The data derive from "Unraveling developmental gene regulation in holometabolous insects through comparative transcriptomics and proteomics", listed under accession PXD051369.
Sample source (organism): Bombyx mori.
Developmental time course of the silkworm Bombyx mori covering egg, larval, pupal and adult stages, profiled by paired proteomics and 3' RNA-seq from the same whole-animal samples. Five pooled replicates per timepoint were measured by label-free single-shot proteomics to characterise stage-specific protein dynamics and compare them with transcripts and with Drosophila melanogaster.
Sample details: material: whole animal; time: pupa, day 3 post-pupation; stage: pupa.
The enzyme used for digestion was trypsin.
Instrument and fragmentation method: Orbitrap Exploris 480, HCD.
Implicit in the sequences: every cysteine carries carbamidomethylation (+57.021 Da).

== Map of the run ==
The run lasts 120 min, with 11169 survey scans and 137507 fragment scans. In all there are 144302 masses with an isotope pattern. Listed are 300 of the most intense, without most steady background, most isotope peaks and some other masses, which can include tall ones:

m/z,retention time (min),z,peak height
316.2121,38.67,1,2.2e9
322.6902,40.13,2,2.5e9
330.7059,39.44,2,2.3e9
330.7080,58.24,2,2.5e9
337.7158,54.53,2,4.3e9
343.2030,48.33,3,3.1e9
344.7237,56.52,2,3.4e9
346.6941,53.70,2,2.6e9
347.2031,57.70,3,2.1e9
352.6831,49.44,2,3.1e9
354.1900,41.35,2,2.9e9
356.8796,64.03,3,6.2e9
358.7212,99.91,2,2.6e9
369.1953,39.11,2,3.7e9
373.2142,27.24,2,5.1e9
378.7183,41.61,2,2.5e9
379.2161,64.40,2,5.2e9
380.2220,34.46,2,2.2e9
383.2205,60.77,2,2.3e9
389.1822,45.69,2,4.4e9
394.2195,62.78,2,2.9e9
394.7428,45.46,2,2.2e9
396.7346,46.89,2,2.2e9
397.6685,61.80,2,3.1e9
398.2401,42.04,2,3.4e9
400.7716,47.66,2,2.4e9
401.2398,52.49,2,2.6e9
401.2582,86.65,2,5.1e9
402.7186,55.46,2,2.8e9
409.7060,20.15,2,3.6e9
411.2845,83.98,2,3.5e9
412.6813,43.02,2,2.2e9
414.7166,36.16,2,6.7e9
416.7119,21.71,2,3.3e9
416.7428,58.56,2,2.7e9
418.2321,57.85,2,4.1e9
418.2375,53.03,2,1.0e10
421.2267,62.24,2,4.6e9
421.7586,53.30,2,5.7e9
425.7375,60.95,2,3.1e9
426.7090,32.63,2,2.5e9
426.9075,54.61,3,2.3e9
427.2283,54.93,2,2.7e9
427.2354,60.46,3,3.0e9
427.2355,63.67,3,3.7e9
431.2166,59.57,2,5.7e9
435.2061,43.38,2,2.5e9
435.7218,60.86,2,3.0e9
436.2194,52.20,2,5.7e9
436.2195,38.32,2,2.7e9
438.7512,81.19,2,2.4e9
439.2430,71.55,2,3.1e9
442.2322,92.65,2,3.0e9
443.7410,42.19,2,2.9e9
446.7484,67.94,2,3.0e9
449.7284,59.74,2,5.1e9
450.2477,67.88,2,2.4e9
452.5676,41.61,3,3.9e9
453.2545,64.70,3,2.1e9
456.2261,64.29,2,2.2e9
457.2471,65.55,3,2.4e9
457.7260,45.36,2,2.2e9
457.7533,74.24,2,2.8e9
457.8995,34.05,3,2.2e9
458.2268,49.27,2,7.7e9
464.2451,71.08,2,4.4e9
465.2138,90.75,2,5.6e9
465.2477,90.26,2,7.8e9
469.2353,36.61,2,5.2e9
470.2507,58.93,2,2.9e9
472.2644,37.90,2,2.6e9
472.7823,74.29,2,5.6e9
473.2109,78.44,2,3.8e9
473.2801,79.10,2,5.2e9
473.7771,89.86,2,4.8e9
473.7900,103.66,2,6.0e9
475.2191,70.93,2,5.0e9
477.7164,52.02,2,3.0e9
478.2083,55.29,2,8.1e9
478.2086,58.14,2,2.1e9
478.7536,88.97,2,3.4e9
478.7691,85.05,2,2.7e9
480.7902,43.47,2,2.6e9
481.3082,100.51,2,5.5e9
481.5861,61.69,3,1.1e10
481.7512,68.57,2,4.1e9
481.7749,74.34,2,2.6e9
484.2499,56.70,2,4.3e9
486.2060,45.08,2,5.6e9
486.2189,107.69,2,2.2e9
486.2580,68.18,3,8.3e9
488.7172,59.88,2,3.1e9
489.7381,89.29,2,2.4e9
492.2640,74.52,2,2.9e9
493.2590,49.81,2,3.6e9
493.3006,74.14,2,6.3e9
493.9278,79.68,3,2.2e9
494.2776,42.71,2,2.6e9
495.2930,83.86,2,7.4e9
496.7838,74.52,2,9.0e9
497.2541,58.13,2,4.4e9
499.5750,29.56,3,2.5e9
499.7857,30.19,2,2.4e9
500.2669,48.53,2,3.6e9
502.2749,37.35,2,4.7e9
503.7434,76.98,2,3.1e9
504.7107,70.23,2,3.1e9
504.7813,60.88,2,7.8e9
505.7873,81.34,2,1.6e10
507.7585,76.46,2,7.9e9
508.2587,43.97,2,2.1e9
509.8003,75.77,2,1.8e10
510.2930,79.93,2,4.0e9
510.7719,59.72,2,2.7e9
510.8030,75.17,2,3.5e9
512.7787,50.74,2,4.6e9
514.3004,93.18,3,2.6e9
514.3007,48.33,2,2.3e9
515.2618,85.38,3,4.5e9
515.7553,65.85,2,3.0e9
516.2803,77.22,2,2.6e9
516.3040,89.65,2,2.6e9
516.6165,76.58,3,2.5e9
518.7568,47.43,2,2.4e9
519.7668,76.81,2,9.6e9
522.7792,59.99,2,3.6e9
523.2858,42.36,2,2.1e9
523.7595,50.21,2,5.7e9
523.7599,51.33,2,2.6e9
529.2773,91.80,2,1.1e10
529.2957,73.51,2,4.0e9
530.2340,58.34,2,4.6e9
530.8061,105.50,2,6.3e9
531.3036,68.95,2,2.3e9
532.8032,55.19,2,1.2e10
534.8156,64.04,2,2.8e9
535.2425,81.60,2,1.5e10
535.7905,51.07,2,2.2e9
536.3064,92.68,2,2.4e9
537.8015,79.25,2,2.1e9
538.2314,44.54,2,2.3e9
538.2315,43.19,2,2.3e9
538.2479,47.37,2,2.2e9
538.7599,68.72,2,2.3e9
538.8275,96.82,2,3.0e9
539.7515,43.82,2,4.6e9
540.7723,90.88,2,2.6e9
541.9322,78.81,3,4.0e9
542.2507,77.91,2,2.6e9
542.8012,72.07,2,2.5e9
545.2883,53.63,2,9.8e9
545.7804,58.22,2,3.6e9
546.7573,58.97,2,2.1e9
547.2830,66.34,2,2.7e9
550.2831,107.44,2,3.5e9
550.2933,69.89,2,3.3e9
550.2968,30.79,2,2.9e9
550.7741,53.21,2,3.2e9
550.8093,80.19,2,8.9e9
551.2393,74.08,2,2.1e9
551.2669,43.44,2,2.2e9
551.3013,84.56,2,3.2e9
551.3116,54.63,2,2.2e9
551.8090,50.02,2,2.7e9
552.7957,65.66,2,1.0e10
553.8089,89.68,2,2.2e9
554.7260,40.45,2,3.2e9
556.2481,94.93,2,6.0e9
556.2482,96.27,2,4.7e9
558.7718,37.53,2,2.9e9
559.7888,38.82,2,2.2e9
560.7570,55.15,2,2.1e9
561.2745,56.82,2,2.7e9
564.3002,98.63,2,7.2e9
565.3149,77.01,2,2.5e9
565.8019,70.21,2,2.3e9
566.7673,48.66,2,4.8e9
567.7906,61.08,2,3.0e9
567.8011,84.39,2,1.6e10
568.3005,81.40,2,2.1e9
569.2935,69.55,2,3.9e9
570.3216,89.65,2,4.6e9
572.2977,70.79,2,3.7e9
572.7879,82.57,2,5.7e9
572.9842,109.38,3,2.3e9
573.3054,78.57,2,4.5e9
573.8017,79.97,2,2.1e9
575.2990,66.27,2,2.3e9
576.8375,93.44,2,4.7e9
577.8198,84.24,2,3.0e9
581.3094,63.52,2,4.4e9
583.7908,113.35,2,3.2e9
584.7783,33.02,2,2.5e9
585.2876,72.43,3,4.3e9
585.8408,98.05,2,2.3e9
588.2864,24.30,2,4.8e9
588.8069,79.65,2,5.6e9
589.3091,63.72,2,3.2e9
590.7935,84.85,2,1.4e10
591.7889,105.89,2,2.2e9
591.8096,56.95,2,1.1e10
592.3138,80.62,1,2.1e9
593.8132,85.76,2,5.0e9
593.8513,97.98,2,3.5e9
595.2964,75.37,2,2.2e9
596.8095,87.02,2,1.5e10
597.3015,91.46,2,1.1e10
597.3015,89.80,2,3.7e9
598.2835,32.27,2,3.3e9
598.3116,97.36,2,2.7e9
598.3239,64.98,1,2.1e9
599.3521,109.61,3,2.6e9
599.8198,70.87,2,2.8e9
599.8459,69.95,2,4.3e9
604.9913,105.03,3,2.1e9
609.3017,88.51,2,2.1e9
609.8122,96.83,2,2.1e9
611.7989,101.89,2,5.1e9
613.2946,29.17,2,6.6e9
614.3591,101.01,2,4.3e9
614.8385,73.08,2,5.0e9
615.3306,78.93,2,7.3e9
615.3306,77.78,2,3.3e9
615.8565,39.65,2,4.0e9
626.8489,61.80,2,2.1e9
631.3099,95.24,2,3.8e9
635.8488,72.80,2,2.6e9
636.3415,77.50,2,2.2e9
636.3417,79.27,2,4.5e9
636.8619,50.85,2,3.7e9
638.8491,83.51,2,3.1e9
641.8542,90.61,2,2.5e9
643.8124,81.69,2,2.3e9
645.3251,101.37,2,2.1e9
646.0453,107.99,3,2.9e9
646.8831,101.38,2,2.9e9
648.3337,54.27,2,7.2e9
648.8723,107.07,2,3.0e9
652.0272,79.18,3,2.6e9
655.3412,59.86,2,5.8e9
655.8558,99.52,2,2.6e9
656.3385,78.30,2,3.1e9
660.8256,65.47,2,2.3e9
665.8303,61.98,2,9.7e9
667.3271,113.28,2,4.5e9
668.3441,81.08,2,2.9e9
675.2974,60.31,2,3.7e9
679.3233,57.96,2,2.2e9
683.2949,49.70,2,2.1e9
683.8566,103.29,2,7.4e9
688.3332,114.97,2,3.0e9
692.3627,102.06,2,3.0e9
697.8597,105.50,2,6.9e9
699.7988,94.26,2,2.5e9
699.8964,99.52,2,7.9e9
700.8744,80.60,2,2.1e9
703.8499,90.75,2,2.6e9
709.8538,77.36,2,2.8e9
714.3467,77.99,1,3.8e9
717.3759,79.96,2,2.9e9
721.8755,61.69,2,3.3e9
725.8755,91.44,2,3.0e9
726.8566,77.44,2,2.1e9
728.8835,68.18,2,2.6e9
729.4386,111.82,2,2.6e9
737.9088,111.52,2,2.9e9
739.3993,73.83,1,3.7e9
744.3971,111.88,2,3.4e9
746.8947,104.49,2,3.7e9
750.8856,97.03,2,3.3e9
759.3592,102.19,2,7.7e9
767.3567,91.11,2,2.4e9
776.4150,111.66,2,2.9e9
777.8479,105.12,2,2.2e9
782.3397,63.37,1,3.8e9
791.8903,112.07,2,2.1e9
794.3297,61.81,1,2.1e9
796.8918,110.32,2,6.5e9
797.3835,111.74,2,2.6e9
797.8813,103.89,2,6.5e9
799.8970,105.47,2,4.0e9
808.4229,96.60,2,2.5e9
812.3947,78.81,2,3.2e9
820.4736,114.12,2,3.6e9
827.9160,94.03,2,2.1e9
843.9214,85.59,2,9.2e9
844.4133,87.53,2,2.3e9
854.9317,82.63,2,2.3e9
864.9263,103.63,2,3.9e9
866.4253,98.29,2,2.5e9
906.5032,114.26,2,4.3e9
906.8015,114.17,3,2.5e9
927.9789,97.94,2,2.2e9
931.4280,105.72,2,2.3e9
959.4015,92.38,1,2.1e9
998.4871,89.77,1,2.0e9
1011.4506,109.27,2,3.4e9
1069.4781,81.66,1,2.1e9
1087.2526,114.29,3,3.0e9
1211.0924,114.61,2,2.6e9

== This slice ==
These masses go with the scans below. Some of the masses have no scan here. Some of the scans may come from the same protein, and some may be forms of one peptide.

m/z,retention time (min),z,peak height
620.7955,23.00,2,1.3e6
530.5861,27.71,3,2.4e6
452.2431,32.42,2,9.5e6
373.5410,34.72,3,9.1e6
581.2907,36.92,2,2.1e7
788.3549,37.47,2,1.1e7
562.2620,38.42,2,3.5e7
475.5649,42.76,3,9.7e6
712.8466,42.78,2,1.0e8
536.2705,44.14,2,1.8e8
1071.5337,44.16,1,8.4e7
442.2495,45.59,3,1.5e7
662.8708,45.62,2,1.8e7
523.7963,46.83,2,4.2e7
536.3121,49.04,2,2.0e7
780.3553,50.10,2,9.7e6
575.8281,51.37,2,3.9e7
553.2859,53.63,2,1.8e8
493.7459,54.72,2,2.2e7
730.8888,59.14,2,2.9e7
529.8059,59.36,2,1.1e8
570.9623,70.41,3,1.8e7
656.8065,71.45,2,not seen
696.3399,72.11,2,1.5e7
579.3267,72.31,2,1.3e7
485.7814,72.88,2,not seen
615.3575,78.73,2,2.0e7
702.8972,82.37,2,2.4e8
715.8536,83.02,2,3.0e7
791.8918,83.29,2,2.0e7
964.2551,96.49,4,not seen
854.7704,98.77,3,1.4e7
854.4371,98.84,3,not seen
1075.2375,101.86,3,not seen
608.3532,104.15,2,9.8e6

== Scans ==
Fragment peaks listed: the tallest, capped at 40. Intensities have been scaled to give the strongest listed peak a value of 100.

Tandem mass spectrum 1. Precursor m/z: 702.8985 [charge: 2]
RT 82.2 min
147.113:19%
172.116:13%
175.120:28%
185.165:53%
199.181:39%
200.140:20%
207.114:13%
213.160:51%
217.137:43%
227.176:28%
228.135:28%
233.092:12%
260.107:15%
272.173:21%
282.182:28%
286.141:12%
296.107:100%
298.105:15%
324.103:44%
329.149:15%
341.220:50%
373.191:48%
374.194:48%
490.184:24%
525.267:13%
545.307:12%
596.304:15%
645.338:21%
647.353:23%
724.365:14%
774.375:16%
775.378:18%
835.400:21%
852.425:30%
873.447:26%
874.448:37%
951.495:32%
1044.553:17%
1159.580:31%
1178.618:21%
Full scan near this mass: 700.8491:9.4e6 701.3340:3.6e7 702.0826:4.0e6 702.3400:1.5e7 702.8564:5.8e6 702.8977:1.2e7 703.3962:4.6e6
Interpreted peaks: 147.113 is y1; 199.181 is a2; 227.176 is b2; 341.220 is b3; 525.267 is y4; 596.304 is y5; 724.365 is y6; 835.400 is y7-NH3; 852.425 is y7; 951.495 is y8; 1178.618 is y10
Best candidate: ILNLVQQATNYK
Probability correct: 0.99

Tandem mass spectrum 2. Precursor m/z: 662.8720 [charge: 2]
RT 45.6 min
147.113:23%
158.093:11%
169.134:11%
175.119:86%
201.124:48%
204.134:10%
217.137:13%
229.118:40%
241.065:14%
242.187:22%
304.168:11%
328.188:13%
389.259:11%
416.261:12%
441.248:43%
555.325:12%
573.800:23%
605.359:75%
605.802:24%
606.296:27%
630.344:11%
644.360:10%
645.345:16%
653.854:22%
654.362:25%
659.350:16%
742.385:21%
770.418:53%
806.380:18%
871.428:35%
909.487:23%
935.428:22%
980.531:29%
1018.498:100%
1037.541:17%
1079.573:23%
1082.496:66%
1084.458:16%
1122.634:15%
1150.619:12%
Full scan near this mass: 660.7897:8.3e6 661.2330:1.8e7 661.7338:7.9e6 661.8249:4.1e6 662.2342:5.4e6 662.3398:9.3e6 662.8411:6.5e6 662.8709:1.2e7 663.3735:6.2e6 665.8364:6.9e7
Interpreted peaks: 158.093 is y1-NH3; 175.119 is y1; 201.124 is a2; 229.118 is b2; 328.188 is b3; 416.261 is y3; 555.325 is b5; 605.359 is y10 2+; 654.362 is prec-NH3 2+; 770.418 is y6; 909.487 is b8; 980.531 is y8-NH3; 1037.541 is b9; 1122.634 is a10; 1150.619 is b10
Best candidate: DIVARPQEQIR
Probability correct: 0.99
Probably mixed in: IKFEM[+15.9949]EQNLR, charge 2, m/z 662.34; its peaks: 242.187 is b2; 389.259 is b3; 659.350 is y5; 806.380 is y6; 935.428 is y7; 1082.496 is y8

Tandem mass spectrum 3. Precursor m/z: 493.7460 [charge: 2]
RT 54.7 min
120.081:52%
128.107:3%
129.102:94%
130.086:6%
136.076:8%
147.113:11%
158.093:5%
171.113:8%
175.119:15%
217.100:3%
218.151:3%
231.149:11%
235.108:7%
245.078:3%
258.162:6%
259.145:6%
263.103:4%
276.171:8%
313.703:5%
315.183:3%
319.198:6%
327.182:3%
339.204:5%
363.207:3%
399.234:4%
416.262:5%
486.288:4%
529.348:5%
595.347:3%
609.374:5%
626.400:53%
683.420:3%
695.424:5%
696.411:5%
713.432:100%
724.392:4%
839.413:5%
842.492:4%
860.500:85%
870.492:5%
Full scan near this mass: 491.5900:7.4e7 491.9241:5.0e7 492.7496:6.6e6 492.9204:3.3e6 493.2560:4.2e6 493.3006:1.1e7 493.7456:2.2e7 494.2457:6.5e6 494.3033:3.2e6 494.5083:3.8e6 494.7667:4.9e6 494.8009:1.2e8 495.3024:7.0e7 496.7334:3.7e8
Interpreted peaks: 120.081 is imm F; 129.102 is y1-H2O; 130.086 is y1-NH3; 136.076 is imm Y; 147.113 is y1; 218.151 is y2; 235.108 is a2; 263.103 is b2; 319.198 is y3; 595.347 is y5; 724.392 is y6; 839.413 is y7
Best candidate: FDEYLTAK
Probability correct: 0.99

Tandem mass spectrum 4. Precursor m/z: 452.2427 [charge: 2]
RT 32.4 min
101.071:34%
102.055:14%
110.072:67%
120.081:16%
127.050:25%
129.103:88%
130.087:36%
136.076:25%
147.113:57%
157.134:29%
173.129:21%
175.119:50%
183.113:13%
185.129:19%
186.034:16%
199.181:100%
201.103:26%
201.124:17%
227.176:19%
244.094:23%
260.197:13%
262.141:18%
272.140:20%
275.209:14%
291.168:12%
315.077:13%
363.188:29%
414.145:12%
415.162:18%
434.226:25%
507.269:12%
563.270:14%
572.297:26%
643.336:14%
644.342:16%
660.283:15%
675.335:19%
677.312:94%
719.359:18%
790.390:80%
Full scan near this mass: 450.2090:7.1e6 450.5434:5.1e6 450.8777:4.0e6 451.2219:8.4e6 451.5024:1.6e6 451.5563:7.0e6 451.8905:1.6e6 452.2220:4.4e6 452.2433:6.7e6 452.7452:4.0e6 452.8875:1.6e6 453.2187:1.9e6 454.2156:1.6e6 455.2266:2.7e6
Interpreted peaks: 102.055 is imm E; 129.103 is y1-H2O; 130.087 is y1-NH3; 147.113 is y1; 199.181 is a2; 227.176 is b2; 244.094 is internal-NE; 262.141 is y2; 363.188 is y3; 434.226 is y4; 563.270 is y5; 660.283 is y6-NH3; 677.312 is y6; 790.390 is y7
Best candidate: LLNEATDK
Probability correct: 0.99

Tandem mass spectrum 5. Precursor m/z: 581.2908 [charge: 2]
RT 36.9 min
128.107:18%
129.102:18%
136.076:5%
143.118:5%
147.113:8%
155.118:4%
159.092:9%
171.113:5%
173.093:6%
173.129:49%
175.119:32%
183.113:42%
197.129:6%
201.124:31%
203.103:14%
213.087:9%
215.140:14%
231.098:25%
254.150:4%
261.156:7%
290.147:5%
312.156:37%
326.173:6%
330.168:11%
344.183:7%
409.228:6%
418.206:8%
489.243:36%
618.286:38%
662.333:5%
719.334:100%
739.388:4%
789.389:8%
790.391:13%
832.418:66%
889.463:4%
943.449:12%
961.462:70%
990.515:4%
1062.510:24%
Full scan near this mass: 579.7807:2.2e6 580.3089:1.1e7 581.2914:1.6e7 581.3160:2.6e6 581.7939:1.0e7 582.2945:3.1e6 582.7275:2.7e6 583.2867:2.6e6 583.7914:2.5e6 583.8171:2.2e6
Interpreted peaks: 173.129 is a2; 175.119 is y1; 183.113 is b2-H2O; 197.129 is internal-LT-H2O; 201.124 is b2; 203.103 is internal-TE-CO; 213.087 is internal-TE-H2O; 215.140 is internal-LT; 231.098 is internal-TE; 290.147 is y2; 312.156 is b3-H2O; 326.173 is internal-TEL-H2O; 330.168 is b3; 344.183 is internal-TEL; 418.206 is y3; 489.243 is y4; 618.286 is y5; 719.334 is y6; 832.418 is y7; 943.449 is y8-H2O; 961.462 is y8; 1062.510 is y9
Best candidate: VTELTEAQDR
Probability correct: 0.99

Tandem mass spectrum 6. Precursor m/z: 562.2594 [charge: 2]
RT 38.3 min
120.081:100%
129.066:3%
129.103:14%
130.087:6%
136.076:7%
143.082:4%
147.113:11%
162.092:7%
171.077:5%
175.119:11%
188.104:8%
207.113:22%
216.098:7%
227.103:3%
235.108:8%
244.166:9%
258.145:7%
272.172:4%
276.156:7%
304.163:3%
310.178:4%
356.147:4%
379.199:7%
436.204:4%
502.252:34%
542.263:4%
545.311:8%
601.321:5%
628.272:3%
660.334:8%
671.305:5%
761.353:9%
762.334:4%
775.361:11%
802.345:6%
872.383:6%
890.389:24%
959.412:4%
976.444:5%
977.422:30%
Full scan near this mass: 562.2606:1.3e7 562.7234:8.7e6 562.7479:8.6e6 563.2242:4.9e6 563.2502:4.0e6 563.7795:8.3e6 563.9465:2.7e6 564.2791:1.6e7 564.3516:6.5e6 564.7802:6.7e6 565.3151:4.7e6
Interpreted peaks: 120.081 is imm F; 129.103 is y1-H2O; 130.087 is y1-NH3; 147.113 is y1; 188.104 is internal-SQ-CO; 207.113 is a2; 216.098 is internal-SQ; 227.103 is internal-PE; 235.108 is b2; 258.145 is y2-H2O; 276.156 is y2; 356.147 is internal-PEE; 436.204 is y7-H2O 2+; 502.252 is y4; 601.321 is y5; 761.353 is y6; 872.383 is y7-NH3; 959.412 is y8-NH3; 976.444 is y8
Best candidate: FSQCVPEEK
Probability correct: 0.99

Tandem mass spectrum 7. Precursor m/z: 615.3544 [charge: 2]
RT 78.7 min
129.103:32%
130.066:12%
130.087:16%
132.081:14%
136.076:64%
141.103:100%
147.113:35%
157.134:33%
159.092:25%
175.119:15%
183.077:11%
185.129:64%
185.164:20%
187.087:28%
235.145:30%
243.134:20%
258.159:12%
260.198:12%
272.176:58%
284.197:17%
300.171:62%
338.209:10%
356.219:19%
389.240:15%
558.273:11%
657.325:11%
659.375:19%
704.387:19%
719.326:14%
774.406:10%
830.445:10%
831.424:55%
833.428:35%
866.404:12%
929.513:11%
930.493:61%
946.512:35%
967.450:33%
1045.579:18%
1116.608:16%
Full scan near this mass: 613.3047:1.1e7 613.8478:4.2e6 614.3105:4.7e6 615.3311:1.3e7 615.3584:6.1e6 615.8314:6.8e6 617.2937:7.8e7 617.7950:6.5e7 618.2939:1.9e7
Interpreted peaks: 129.103 is y1-H2O; 130.087 is y1-NH3; 147.113 is y1; 157.134 is a2; 185.129 is b2; 284.197 is b3; 300.171 is y5-H2O 2+; 389.240 is y3; 704.387 is y6; 833.428 is y7; 946.512 is y8; 1045.579 is y9; 1116.608 is y10
Best candidate: IAVLESEVLEK
Probability correct: 0.98

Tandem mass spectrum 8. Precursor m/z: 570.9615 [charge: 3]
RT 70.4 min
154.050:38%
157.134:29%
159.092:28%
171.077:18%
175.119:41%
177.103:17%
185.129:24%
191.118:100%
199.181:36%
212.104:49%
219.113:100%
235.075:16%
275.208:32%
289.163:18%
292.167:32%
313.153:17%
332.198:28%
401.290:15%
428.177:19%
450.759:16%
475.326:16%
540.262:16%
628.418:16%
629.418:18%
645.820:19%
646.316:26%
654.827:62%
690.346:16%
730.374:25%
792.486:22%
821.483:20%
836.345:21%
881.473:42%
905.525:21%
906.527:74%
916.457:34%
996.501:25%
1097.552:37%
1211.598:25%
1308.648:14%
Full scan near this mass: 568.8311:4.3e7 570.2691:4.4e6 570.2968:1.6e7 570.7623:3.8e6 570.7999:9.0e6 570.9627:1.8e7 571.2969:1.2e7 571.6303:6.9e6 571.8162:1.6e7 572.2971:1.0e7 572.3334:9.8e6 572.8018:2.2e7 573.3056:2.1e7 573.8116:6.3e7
Interpreted peaks: 157.134 is internal-AL-CO; 185.129 is internal-AL; 191.118 is a2; 212.104 is internal-PN; 219.113 is b2; 275.208 is y2; 313.153 is internal-PNT; 332.198 is b3; 428.177 is internal-PNTD; 475.326 is y4; 645.820 is y12-H2O 2+; 646.316 is y12-NH3 2+; 654.827 is y12 2+; 690.346 is y13 2+; 881.473 is y8; 996.501 is y9; 1097.552 is y10; 1211.598 is y11; 1308.648 is y12
Best candidate: FALAPNTDGSFDTVKK
Probability correct: 0.99

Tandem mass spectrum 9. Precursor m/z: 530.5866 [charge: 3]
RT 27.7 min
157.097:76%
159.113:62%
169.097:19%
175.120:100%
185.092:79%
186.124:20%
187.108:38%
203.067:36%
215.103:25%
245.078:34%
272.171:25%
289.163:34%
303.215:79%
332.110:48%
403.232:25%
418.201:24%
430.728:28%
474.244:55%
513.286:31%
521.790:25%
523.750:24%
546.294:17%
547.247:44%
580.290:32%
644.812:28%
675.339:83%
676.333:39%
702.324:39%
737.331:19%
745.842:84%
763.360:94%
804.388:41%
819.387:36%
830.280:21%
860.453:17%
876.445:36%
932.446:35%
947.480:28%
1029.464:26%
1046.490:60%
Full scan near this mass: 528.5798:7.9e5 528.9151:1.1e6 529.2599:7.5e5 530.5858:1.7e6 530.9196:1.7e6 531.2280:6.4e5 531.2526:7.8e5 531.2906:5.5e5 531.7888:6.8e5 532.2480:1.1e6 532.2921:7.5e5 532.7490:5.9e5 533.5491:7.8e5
Interpreted peaks: 159.113 is a2; 169.097 is b2-H2O; 175.120 is y1; 187.108 is b2; 203.067 is internal-SD; 245.078 is internal-DE; 289.163 is y2; 332.110 is internal-SDE; 418.201 is y3; 523.750 is y8 2+; 547.247 is y4; 580.290 is y9 2+; 644.812 is y10 2+; 675.339 is y5; 702.324 is y11 2+; 737.331 is y12-NH3 2+; 745.842 is y12 2+; 804.388 is y6; 932.446 is y7; 1029.464 is y8-NH3; 1046.490 is y8
Best candidate: VSDELNQEKEENR
Probability correct: 0.99

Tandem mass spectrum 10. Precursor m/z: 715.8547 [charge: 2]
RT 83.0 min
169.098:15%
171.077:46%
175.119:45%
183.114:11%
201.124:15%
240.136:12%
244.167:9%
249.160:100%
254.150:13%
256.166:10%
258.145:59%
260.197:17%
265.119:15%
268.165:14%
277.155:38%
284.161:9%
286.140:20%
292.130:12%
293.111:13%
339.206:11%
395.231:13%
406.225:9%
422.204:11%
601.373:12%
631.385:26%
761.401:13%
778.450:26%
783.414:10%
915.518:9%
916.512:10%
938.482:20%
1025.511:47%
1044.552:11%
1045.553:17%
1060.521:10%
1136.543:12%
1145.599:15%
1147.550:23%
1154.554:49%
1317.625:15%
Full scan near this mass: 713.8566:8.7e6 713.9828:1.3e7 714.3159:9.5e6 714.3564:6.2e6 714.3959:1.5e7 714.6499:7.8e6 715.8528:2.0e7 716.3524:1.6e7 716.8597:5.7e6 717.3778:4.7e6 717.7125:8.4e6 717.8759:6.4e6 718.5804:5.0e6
Interpreted peaks: 249.160 is a2; 260.197 is y2; 277.155 is b2; 292.130 is internal-FGS; 631.385 is y6; 778.450 is y7; 938.482 is y8; 1025.511 is y9; 1136.543 is y10-H2O; 1154.554 is y10; 1317.625 is y11
Best candidate: IYESCFGSNLLK
Probability correct: 0.99

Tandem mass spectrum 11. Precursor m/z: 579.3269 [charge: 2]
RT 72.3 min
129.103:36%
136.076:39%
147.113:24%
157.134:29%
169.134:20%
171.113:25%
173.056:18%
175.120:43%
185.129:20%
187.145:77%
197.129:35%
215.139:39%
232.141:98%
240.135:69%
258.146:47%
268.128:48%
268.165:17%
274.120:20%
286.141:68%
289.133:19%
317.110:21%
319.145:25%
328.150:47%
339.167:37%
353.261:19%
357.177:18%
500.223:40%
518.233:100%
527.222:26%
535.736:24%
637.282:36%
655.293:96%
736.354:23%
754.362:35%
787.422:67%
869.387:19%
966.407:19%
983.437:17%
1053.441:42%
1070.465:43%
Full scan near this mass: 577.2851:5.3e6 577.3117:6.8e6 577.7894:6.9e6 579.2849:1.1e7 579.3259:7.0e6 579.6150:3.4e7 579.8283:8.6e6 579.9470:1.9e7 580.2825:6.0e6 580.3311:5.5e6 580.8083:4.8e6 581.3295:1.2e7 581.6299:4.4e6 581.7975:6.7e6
Interpreted peaks: 129.103 is y1-H2O; 147.113 is y1; 171.113 is b2; 240.135 is b3-H2O; 258.146 is b3; 787.422 is y7
Best candidate: IGSLPVSDELK
Probability correct: 0.90

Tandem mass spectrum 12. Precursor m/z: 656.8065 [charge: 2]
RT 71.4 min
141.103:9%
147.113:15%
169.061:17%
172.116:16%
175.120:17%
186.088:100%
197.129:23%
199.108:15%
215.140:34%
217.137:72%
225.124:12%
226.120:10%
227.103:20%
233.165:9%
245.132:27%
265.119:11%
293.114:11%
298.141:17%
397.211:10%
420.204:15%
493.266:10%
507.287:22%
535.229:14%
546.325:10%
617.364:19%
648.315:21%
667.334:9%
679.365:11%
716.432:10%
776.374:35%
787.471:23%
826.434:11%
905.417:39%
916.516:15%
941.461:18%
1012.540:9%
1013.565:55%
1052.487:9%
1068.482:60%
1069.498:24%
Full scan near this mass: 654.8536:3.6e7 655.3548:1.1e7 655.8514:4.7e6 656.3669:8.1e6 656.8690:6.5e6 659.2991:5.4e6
Interpreted peaks: 175.120 is y1; 217.137 is a2; 245.132 is b2; 420.204 is y3; 535.229 is y4; 648.315 is y5; 776.374 is y6; 905.417 is y7; 1068.482 is y8
Best candidate: MLYEQIDNMR
Probability correct: 0.99
Probably mixed in: ANIPEAVASIQAK, charge 2, m/z 656.37; its peaks: 147.113 is y1; 186.088 is b2; 546.325 is y5; 617.364 is y6; 716.432 is y7; 787.471 is y8; 916.516 is y9; 1013.565 is y10

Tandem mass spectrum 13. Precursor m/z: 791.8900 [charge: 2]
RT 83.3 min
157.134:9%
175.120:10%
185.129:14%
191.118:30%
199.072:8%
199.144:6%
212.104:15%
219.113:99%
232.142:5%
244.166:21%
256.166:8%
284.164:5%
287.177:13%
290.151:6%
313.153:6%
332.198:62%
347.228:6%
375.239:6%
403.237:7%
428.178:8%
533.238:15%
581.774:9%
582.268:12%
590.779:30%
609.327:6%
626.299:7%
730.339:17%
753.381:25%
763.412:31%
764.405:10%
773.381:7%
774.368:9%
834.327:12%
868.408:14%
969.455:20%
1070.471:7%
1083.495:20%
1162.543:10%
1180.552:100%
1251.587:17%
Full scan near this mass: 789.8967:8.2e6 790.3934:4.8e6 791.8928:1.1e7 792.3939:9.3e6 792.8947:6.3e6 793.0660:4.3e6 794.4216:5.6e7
Compared with scan 8, this peptide measures about 128.10 Da lighter. Recurring here: that scan's b2 and b3. Moved by the same mass: that scan's y4 to 347.228 (y3 here), y8 to 753.381 (y7 here), y9 to 868.408 (y8 here), y10 to 969.455 (y9 here), y11 to 1083.495 (y10 here).
Interpreted peaks: 157.134 is internal-AL-CO; 185.129 is internal-AL; 191.118 is a2; 212.104 is internal-PN; 219.113 is b2; 256.166 is internal-ALA; 313.153 is internal-PNT; 332.198 is b3; 347.228 is y3; 375.239 is a4; 403.237 is b4; 428.178 is internal-PNTD; 581.774 is y11-H2O 2+; 582.268 is y11-NH3 2+; 590.779 is y11 2+; 609.327 is y5; 626.299 is y12 2+; 753.381 is y7; 868.408 is y8; 969.455 is y9; 1083.495 is y10; 1162.543 is y11-H2O; 1180.552 is y11; 1251.587 is y12
Best candidate: FALAPNTDGSFDTVK
Probability correct: 0.99

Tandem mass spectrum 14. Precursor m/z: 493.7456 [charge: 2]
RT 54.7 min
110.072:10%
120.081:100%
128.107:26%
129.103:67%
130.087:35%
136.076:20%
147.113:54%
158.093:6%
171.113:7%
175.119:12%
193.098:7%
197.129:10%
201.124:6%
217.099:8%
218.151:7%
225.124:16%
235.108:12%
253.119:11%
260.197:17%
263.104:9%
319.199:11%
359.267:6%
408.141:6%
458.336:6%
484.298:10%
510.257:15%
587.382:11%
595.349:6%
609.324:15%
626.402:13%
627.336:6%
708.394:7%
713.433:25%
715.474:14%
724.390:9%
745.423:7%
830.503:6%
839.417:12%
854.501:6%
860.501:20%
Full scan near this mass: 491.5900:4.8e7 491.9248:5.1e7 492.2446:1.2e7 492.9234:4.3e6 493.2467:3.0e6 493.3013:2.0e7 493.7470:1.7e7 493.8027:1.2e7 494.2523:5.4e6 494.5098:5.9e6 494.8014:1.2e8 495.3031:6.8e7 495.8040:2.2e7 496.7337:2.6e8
The same precursor as scan 3 and at about the same time. Recurring here: scan 3's b2, y1, y2, y3, y5, y6 and y7.
Interpreted peaks: 120.081 is imm F; 129.103 is y1-H2O; 130.087 is y1-NH3; 136.076 is imm Y; 147.113 is y1; 201.124 is y2-NH3; 218.151 is y2; 235.108 is a2; 263.104 is b2; 319.199 is y3; 408.141 is internal-DEY; 595.349 is y5; 724.390 is y6; 839.417 is y7
Best candidate: FDEYLTAK
Probability correct: 0.99

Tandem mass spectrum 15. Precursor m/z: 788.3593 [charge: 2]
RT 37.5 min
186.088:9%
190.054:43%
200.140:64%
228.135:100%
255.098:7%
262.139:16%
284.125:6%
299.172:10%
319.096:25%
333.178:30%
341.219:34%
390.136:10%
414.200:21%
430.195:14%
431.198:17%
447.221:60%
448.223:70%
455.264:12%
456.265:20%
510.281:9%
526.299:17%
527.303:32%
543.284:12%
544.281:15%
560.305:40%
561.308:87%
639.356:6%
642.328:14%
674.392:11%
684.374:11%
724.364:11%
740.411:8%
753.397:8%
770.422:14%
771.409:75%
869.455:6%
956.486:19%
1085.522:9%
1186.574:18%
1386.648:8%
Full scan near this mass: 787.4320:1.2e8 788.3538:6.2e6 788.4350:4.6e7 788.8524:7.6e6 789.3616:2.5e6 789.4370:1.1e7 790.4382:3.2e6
Interpreted peaks: 190.054 is b1; 255.098 is b2-CH4SO; 319.096 is b2; 390.136 is b3; 639.356 is y6; 740.411 is y7; 869.455 is y8; 956.486 is y9; 1085.522 is y10; 1186.574 is y11; 1386.648 is y13
Best candidate: [+42.0106]-M[+15.9949]EATESETGANHLK
Probability correct: 0.90

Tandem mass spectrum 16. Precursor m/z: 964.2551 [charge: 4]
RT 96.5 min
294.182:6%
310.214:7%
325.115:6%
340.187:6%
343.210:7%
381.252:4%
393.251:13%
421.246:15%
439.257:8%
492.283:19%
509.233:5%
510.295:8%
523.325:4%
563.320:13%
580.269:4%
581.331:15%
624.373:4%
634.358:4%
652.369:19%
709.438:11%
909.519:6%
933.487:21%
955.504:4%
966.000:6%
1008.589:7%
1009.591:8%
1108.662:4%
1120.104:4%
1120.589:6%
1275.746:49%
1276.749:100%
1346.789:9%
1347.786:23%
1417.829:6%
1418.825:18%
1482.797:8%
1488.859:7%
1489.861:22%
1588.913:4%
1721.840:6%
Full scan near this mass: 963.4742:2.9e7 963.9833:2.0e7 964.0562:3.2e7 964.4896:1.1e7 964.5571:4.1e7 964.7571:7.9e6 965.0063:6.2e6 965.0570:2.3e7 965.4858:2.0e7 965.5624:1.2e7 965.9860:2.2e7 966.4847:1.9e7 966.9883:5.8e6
Interpreted peaks: 1120.104 is y19 2+; 1482.797 is y12
Best candidate: ACGVSRPIISCSITINEGSQLKPQIQTIQQEIER
Probability correct: 0.60
Probably mixed in: EPLVAAAPAVVAEPAVVPAR, charge 2, m/z 964.06; its peaks: 340.187 is b3; 343.210 is y3; 439.257 is b4; 510.295 is b5; 581.331 is b6; 652.369 is b7; 709.438 is y7; 909.519 is y9; 1008.589 is y10; 1275.746 is y13; 1488.859 is y16

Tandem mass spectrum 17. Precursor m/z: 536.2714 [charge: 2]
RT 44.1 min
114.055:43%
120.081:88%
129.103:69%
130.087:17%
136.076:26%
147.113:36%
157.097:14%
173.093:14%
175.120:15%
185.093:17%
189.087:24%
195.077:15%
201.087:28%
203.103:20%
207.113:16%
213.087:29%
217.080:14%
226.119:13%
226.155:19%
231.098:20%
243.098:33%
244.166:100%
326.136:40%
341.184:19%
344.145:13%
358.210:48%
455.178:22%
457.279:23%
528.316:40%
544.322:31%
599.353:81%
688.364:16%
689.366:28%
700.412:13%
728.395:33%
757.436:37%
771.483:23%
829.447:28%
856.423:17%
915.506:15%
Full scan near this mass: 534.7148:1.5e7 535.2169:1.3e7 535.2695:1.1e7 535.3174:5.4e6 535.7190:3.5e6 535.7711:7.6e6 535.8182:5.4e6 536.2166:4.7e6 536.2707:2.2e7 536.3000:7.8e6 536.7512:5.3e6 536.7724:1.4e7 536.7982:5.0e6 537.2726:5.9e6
Interpreted peaks: 114.055 is b1; 129.103 is y1-H2O; 130.087 is y1-NH3; 147.113 is y1; 173.093 is internal-EA-CO; 201.087 is internal-EA; 203.103 is internal-ET-CO; 213.087 is internal-ET-H2O; 226.155 is y2-H2O; 231.098 is internal-ET; 243.098 is b2; 244.166 is y2; 326.136 is b3-H2O; 341.184 is y3-NH3; 344.145 is b3; 358.210 is y3; 455.178 is b4-H2O; 457.279 is y4; 528.316 is y5; 599.353 is y6; 728.395 is y7; 829.447 is y8
Best candidate: [+42.0106]-AETEAAVNPK
Probability correct: 0.99

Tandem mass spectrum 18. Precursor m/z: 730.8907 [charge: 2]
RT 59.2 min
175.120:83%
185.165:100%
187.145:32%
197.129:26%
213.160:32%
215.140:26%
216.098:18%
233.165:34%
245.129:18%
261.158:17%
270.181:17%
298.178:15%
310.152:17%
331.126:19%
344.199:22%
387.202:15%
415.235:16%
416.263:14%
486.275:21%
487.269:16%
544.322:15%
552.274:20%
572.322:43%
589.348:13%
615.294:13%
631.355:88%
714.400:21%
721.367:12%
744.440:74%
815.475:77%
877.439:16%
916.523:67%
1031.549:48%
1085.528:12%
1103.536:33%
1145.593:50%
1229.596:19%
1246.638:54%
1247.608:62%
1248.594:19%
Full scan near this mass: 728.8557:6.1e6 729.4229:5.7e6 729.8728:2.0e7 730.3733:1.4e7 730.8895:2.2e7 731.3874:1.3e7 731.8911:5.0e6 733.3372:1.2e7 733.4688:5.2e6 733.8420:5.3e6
Interpreted peaks: 175.120 is y1; 187.145 is a2; 197.129 is b2-H2O; 215.140 is b2; 216.098 is internal-TN; 298.178 is b3-H2O; 331.126 is internal-TND; 416.263 is y3; 544.322 is y4; 631.355 is y5; 744.440 is y6; 815.475 is y7; 916.523 is y8; 1031.549 is y9; 1145.593 is y10; 1246.638 is y11
Best candidate: LTTNDTALSQQLR
Probability correct: 0.99

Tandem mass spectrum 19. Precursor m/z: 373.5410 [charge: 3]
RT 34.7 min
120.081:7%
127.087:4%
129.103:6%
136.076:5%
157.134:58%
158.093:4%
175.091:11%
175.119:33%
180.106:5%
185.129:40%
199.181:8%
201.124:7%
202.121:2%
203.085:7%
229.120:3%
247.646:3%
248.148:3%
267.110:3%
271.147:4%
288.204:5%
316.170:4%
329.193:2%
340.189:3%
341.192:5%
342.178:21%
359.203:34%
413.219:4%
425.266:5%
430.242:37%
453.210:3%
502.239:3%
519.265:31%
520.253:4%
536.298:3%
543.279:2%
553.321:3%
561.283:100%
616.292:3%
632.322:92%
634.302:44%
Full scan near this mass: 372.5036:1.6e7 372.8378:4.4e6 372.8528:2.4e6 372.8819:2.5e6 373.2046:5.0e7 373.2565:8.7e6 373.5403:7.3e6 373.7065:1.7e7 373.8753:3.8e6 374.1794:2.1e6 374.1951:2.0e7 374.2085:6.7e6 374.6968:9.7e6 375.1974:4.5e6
Interpreted peaks: 158.093 is y1-NH3; 175.119 is y1; 267.110 is b2; 288.204 is y2; 425.266 is y3; 453.210 is b4; 536.298 is y4-NH3; 553.321 is y4
Best candidate: HEVSLQHLR
Probability correct: 0.90

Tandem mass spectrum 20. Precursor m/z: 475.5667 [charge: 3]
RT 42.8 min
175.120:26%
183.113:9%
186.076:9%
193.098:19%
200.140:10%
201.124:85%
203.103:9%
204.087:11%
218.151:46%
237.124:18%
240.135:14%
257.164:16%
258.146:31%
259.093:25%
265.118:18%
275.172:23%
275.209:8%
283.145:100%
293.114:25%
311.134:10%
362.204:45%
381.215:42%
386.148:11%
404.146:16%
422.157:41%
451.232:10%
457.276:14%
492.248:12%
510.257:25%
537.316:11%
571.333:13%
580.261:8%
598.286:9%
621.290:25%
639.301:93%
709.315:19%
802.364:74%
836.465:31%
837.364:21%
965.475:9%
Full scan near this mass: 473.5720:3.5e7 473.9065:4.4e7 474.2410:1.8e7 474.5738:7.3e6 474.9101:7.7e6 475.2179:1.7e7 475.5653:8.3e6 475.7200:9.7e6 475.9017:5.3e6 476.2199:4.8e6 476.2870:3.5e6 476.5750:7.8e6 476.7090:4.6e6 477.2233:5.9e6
Interpreted peaks: 175.120 is y1; 201.124 is a2; 451.232 is y3; 598.286 is y9 2+; 709.315 is y5; 965.475 is y7
Best candidate: DLTEKQEEFER as its M+1 isotope
Probability correct: 0.90

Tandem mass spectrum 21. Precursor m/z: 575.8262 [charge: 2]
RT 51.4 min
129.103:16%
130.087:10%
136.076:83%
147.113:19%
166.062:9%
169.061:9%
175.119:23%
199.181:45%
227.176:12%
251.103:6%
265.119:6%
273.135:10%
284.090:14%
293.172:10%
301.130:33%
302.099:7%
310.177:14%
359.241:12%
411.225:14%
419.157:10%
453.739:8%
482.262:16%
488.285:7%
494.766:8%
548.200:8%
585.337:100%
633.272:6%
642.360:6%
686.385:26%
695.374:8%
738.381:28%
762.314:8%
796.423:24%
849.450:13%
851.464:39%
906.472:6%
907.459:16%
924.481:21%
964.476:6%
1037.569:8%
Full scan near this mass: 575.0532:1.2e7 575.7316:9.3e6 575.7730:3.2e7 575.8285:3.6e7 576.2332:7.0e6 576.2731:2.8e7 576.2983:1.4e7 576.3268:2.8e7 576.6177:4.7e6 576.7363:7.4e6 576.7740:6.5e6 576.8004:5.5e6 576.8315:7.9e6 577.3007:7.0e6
Interpreted peaks: 129.103 is y1-H2O; 130.087 is y1-NH3; 136.076 is imm Y; 147.113 is y1; 199.181 is a2; 227.176 is b2; 265.119 is internal-TY; 310.177 is y2; 411.225 is y3; 453.739 is y8-H2O 2+; 482.262 is y4; 695.374 is y6; 796.423 is y7; 906.472 is y8-H2O; 907.459 is y8-NH3; 924.481 is y8; 1037.569 is y9
Best candidate: ILQTNVATYK
Probability correct: 0.99
Probably mixed in: EGDYTPEALR, charge 2, m/z 575.77; its peaks: 175.119 is y1; 302.099 is b3; 359.241 is y3; 488.285 is y4; 585.337 is y5; 686.385 is y6; 849.450 is y7; 964.476 is y8

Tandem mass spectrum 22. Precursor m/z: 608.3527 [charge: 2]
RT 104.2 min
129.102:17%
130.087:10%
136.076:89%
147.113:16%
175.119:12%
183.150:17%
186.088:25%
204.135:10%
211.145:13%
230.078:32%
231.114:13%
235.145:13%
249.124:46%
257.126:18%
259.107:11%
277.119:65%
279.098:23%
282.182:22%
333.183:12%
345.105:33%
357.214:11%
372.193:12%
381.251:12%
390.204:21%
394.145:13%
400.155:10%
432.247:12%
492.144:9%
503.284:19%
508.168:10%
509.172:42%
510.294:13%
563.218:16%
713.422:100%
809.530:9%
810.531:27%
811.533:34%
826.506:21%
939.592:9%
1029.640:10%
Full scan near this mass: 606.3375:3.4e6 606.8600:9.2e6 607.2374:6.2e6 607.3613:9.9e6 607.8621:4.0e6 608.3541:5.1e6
Interpreted peaks: 129.102 is y1-H2O; 130.087 is y1-NH3; 147.113 is y1; 183.150 is internal-IP-CO; 204.135 is y2; 211.145 is internal-IP; 249.124 is a2; 259.107 is b2-H2O; 277.119 is b2; 282.182 is internal-PIA; 357.214 is y7 2+; 372.193 is b3-H2O; 381.251 is internal-PIAV; 390.204 is b3; 432.247 is y4; 503.284 is b4; 510.294 is internal-PIAVE; 713.422 is b6; 826.506 is y8; 939.592 is y9
Best candidate: EFIIPIAVEGK
Probability correct: 0.99

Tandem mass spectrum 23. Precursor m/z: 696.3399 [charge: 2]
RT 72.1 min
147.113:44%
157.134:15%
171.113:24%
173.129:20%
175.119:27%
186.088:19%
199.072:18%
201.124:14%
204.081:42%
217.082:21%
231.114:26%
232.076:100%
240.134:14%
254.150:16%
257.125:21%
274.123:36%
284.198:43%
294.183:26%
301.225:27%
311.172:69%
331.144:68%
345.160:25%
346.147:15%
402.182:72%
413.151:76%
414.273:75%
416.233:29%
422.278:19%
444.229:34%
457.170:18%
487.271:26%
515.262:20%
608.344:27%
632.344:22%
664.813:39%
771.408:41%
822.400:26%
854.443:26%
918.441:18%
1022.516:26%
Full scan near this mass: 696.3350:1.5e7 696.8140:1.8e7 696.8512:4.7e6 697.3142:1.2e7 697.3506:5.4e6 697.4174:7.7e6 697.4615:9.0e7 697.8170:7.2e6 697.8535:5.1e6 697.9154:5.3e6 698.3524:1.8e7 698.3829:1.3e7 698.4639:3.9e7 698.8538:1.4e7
Interpreted peaks: -
Best candidate: unassigned

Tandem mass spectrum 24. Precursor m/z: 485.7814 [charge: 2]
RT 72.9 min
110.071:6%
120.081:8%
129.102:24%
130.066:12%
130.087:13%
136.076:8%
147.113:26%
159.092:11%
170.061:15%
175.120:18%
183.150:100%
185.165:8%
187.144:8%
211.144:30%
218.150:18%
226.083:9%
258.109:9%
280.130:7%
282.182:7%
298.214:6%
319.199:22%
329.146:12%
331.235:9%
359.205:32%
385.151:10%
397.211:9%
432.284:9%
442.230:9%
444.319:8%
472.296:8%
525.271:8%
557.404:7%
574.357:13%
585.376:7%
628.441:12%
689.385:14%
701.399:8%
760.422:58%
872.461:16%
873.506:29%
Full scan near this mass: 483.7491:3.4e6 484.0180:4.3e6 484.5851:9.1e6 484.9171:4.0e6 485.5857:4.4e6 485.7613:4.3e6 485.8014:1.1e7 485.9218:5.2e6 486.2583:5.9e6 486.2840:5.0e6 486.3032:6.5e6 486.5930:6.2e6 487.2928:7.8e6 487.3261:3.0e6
Interpreted peaks: 129.102 is y1-H2O; 130.087 is y1-NH3; 147.113 is y1; 183.150 is a2; 211.144 is b2; 218.150 is y2; 258.109 is internal-ADA; 282.182 is b3; 319.199 is y3; 329.146 is internal-ADAA; 397.211 is b4; 432.284 is y4; 574.357 is y6; 689.385 is y7; 760.422 is y8; 873.506 is y9
Best candidate: PLADAALTAK
Probability correct: 0.99

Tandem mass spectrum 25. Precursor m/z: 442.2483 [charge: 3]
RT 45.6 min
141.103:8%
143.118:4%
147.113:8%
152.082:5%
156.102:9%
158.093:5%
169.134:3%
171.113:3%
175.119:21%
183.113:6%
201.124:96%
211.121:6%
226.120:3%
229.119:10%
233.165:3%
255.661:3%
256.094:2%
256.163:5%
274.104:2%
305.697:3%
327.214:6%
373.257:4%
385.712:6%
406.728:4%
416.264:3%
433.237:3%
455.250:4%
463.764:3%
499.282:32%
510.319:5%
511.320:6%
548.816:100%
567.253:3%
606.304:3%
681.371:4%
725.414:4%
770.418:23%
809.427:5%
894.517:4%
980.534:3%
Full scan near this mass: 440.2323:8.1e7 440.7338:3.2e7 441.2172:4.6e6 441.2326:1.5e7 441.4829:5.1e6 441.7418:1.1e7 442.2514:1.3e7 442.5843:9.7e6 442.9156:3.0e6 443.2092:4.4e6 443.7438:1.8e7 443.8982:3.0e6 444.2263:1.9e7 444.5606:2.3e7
Same neutral mass as scan 2, at another charge and at about the same time. The peaks in common include scan 2's b2, y1, y3 and y6.
Interpreted peaks: 143.118 is internal-VA-CO; 158.093 is y1-NH3; 171.113 is internal-VA; 175.119 is y1; 201.124 is a2; 226.120 is internal-PQ; 229.119 is b2; 327.214 is internal-VAR; 385.712 is y6 2+; 416.264 is y3; 463.764 is y7 2+; 499.282 is y8 2+; 548.816 is y9 2+; 770.418 is y6; 980.534 is y8-NH3
Best candidate: DIVARPQEQIR
Probability correct: 0.99

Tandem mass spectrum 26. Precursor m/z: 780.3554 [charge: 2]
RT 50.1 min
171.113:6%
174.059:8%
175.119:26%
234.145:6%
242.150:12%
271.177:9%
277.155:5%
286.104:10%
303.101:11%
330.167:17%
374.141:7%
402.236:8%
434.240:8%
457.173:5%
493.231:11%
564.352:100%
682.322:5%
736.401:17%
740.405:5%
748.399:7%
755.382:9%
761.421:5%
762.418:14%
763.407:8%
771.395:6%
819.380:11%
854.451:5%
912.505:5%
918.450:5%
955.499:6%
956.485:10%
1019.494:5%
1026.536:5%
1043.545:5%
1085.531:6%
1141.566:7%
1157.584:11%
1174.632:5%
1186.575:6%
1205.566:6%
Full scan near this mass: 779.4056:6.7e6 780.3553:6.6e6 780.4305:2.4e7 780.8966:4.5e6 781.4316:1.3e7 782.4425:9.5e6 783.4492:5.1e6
Against scan 15, this peptide measures about 16.01 Da lighter. Shared peaks include that scan's y7, y9, y10 and y11.
Interpreted peaks: 174.059 is b1; 303.101 is b2; 374.141 is b3; 457.173 is b4-H2O; 740.405 is y7; 956.485 is y9; 1085.531 is y10; 1186.575 is y11
Best candidate: [+42.0106]-MEATESETGANHLK
Probability correct: 0.90

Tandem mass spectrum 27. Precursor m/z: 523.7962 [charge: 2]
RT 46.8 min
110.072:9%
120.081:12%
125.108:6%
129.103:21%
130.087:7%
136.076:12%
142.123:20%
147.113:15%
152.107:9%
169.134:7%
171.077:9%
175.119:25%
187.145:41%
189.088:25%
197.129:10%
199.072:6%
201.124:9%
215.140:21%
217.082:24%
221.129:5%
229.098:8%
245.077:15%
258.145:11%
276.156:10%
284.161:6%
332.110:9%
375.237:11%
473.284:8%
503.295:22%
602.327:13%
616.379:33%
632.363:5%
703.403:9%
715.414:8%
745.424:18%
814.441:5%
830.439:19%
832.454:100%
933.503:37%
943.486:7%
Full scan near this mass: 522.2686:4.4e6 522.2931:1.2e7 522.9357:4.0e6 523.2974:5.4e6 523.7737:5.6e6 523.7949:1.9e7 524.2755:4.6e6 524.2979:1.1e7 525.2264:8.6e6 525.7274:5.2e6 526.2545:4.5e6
Interpreted peaks: 171.077 is internal-TS-H2O; 175.119 is y1; 187.145 is a2; 189.088 is internal-TS; 197.129 is b2-H2O; 199.072 is internal-SE-H2O; 201.124 is internal-TV; 215.140 is b2; 217.082 is internal-SE; 284.161 is b3-H2O; 375.237 is y3; 503.295 is y4; 616.379 is y5; 745.424 is y6; 814.441 is y7-H2O; 832.454 is y7; 933.503 is y8
Best candidate: LTSELQTVR
Probability correct: 0.99

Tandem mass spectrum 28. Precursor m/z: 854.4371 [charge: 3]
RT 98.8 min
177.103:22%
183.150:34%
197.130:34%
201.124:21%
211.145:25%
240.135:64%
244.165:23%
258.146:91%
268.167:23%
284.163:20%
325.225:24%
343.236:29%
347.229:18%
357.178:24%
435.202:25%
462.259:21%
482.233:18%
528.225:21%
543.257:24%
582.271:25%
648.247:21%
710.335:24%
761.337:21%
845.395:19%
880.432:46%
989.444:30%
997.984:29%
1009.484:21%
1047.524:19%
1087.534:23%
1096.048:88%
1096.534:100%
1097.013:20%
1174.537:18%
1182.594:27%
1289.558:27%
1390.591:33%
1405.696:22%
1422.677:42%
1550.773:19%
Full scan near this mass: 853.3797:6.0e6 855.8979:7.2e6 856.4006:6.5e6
Interpreted peaks: 183.150 is internal-LP-CO; 197.130 is internal-PV; 201.124 is internal-SL; 211.145 is internal-LP; 240.135 is b3-H2O; 258.146 is b3; 284.163 is internal-PVS; 357.178 is internal-DIQ; 435.202 is y3; 582.271 is y4; 710.335 is y5; 880.432 is y7; 997.984 is y17 2+; 1009.484 is y8; 1047.524 is y18 2+; 1087.534 is y19-NH3 2+; 1096.048 is y19 2+; 1422.677 is y12; 1550.773 is y13
Best candidate: IGSLPVSDELKGDIQEGLQFCQK
Probability correct: 0.99

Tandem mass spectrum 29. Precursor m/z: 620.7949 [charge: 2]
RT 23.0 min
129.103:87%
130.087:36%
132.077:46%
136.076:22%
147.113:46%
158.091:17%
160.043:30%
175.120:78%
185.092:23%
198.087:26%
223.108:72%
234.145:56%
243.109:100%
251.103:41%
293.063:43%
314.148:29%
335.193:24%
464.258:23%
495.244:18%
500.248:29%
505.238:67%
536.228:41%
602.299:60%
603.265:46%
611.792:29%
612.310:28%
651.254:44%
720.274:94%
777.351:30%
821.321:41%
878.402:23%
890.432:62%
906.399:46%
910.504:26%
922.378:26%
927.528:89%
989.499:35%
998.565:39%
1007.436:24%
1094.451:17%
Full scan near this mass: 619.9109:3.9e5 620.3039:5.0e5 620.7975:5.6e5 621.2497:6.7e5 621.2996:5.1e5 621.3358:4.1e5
Interpreted peaks: 129.103 is y1-H2O; 130.087 is y1-NH3; 136.076 is imm Y; 147.113 is y1; 234.145 is y2; 335.193 is y3; 500.248 is b4; 611.792 is prec-H2O 2+; 777.351 is b6; 878.402 is a7; 906.399 is b7; 1007.436 is b8
Best candidate: LRDDYNETSK
Probability correct: 0.90

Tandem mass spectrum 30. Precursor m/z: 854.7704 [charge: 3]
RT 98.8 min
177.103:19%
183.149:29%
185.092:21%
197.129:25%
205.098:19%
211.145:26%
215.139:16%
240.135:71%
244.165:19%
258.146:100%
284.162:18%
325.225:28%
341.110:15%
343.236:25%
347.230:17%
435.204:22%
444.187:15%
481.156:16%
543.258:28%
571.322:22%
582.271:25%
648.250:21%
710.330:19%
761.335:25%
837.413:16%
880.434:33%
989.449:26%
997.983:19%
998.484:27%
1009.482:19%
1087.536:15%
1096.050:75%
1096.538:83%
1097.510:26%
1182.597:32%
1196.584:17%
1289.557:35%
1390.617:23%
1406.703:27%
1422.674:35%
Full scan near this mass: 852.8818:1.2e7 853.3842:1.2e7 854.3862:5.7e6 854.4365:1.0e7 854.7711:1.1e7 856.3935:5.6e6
Interpreted peaks: 183.149 is internal-LP-CO; 197.129 is internal-PV; 211.145 is internal-LP; 240.135 is b3-H2O; 258.146 is b3; 284.162 is internal-PVS; 435.204 is y3; 582.271 is y4; 710.330 is y5; 880.434 is y7; 997.983 is y17 2+; 998.484 is y17 2+ 13C; 1009.482 is y8; 1087.536 is y19-NH3 2+; 1096.050 is y19 2+; 1422.674 is y12
Best candidate: IGSLPVSDELKGDIQEGLQFCQK as its M+1 isotope
Probability correct: 0.90

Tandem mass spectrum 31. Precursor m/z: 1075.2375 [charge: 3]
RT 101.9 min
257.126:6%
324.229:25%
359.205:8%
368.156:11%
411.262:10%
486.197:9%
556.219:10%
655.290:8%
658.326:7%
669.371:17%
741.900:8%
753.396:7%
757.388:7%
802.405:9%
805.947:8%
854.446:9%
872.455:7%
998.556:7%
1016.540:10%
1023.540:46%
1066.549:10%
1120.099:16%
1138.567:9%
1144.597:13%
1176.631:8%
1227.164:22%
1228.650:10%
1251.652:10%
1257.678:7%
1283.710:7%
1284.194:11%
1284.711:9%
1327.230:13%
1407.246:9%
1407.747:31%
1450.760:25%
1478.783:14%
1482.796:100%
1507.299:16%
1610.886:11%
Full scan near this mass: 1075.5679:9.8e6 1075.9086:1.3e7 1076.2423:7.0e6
Interpreted peaks: 257.126 is internal-QQ; 324.229 is b3; 411.262 is b4; 658.326 is b6; 741.900 is y12 2+; 753.396 is b7-H2O; 802.405 is y6; 805.947 is y13 2+; 854.446 is b8-H2O; 872.455 is b8; 998.556 is y17 2+; 1016.540 is y8; 1120.099 is y19 2+; 1144.597 is y9; 1176.631 is y20 2+; 1227.164 is y21 2+; 1257.678 is y10; 1283.710 is y22 2+; 1327.230 is y23 2+; 1407.246 is y24 2+; 1450.760 is y25 2+; 1482.796 is y12; 1507.299 is y26 2+; 1610.886 is y13
Best candidate: PIISCSITINEGSQLKPQIQTIQQEIER
Probability correct: 0.99

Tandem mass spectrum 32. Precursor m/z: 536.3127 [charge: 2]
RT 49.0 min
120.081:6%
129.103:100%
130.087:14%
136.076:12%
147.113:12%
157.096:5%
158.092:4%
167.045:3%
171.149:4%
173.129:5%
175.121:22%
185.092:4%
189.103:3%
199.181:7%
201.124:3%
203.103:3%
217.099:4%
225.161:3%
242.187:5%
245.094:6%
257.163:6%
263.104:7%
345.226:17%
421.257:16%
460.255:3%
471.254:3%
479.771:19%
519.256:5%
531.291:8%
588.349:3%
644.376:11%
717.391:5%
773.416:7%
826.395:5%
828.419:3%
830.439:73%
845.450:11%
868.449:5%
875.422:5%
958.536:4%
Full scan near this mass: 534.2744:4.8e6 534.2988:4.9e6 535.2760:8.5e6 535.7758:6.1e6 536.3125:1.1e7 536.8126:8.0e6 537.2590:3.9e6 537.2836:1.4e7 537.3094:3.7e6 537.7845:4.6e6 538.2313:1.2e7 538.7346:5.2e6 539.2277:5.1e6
Interpreted peaks: 158.092 is y1-NH3; 175.121 is y1; 225.161 is b2-NH3; 242.187 is b2; 345.226 is y3; 460.255 is y4; 471.254 is y9-NH3 2+; 479.771 is y9 2+; 531.291 is y5; 644.376 is y6; 773.416 is y7; 830.439 is y8; 958.536 is y9
Best candidate: LKGELADLGR
Probability correct: 0.99

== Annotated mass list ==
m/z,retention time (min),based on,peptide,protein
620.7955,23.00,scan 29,LRDDYNETSK,Nucleoprotein TPR (A0A8R2R108)
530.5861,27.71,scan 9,VSDELNQEKEENR,Nucleoprotein TPR (A0A8R2R108)
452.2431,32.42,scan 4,LLNEATDK,Nucleoprotein TPR (A0A8R2R108)
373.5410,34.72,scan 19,HEVSLQHLR,Nucleoprotein TPR (A0A8R2R108)
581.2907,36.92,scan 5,VTELTEAQDR,Nucleoprotein TPR (A0A8R2R108)
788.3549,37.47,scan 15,[+42.0106]-M[+15.9949]EATESETGANHLK,Nucleoprotein TPR (A0A8R2R108)
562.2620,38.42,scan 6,FSQCVPEEK,Uncharacterized protein (A0A8R2AKH1)
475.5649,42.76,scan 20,DLTEKQEEFER as its M+1 isotope,Nucleoprotein TPR (A0A8R2R108)
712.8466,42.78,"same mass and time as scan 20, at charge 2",DLTEKQEEFER as its M+1 isotope,Nucleoprotein TPR (A0A8R2R108)
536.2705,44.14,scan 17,[+42.0106]-AETEAAVNPK,Ribosomal protein L7Ae (Q2F5L8)
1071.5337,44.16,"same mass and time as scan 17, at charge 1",[+42.0106]-AETEAAVNPK,Ribosomal protein L7Ae (Q2F5L8)
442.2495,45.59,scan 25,DIVARPQEQIR,Uncharacterized protein (A0A8R2AKH1)
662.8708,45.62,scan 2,DIVARPQEQIR,Uncharacterized protein (A0A8R2AKH1)
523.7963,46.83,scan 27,LTSELQTVR,Nucleoprotein TPR (A0A8R2R108)
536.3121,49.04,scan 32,LKGELADLGR,Nucleoprotein TPR (A0A8R2R108)
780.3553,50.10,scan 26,[+42.0106]-MEATESETGANHLK,Nucleoprotein TPR (A0A8R2R108)
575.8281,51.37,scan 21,ILQTNVATYK,Nucleoprotein TPR (A0A8R2R108)
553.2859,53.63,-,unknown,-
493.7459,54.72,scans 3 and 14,FDEYLTAK,Nucleoprotein TPR (A0A8R2R108)
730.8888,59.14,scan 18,LTTNDTALSQQLR,Nucleoprotein TPR (A0A8R2R108)
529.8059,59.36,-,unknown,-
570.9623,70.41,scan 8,FALAPNTDGSFDTVKK,Nucleoprotein TPR (A0A8R2R108)
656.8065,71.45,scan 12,MLYEQIDNMR,Nucleoprotein TPR (A0A8R2R108)
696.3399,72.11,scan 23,unknown,-
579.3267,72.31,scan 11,IGSLPVSDELK,Uncharacterized protein (A0A8R2AKH1)
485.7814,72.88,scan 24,PLADAALTAK,Ribosomal protein L7Ae (Q2F5L8)
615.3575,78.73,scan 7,IAVLESEVLEK,Nucleoprotein TPR (A0A8R2R108)
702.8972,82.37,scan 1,ILNLVQQATNYK,Ribosomal protein L7Ae (Q2F5L8)
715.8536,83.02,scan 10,IYESCFGSNLLK,Uncharacterized protein (A0A8R2AKH1)
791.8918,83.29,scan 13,FALAPNTDGSFDTVK,Nucleoprotein TPR (A0A8R2R108)
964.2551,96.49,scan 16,ACGVSRPIISCSITINEGSQLKPQIQTIQQEIER (uncertain),"Ribosomal protein L7Ae (Q2F5L8), if the peptide is right"
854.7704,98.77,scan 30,IGSLPVSDELKGDIQEGLQFCQK as its M+1 isotope,Uncharacterized protein (A0A8R2AKH1)
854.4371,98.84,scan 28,IGSLPVSDELKGDIQEGLQFCQK,Uncharacterized protein (A0A8R2AKH1)
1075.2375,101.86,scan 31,PIISCSITINEGSQLKPQIQTIQQEIER,Ribosomal protein L7Ae (Q2F5L8)
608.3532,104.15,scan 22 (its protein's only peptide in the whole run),EFIIPIAVEGK,Protein kinase domain-containing protein (A0A8R2R3C0) (rests on one peptide)

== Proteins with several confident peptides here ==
- Scans 1, 17, 24 and 31: 4 peptides of Ribosomal protein L7Ae (692972, Q2F5L8). These scans cover residues 2-11, 14-35 and 100-127 of its 130 residues. Scan 16 may belong here too.
- Scans 2, 6, 10, 11, 25, 28 and 30: 5 peptides of Uncharacterized protein (101746276, A0A8R2AKH1). These scans cover residues 34-45, 235-266 and 268-278 of its 361 residues.
- Scans 3, 4, 5, 7, 8, 9, 12, 13, 14, 15, 18, 19, 20, 21, 26, 27, 29 and 32: 16 peptides of Nucleoprotein TPR (A0A8R2R108). These scans cover residues 1-14, 41-48, 62-72, 149-161, 212-220, 321-328, 410-422, 473-482, 494-503, 572-582, 603-612, 705-714, 740-749, 769-777 and 930-945 of its 2215 residues.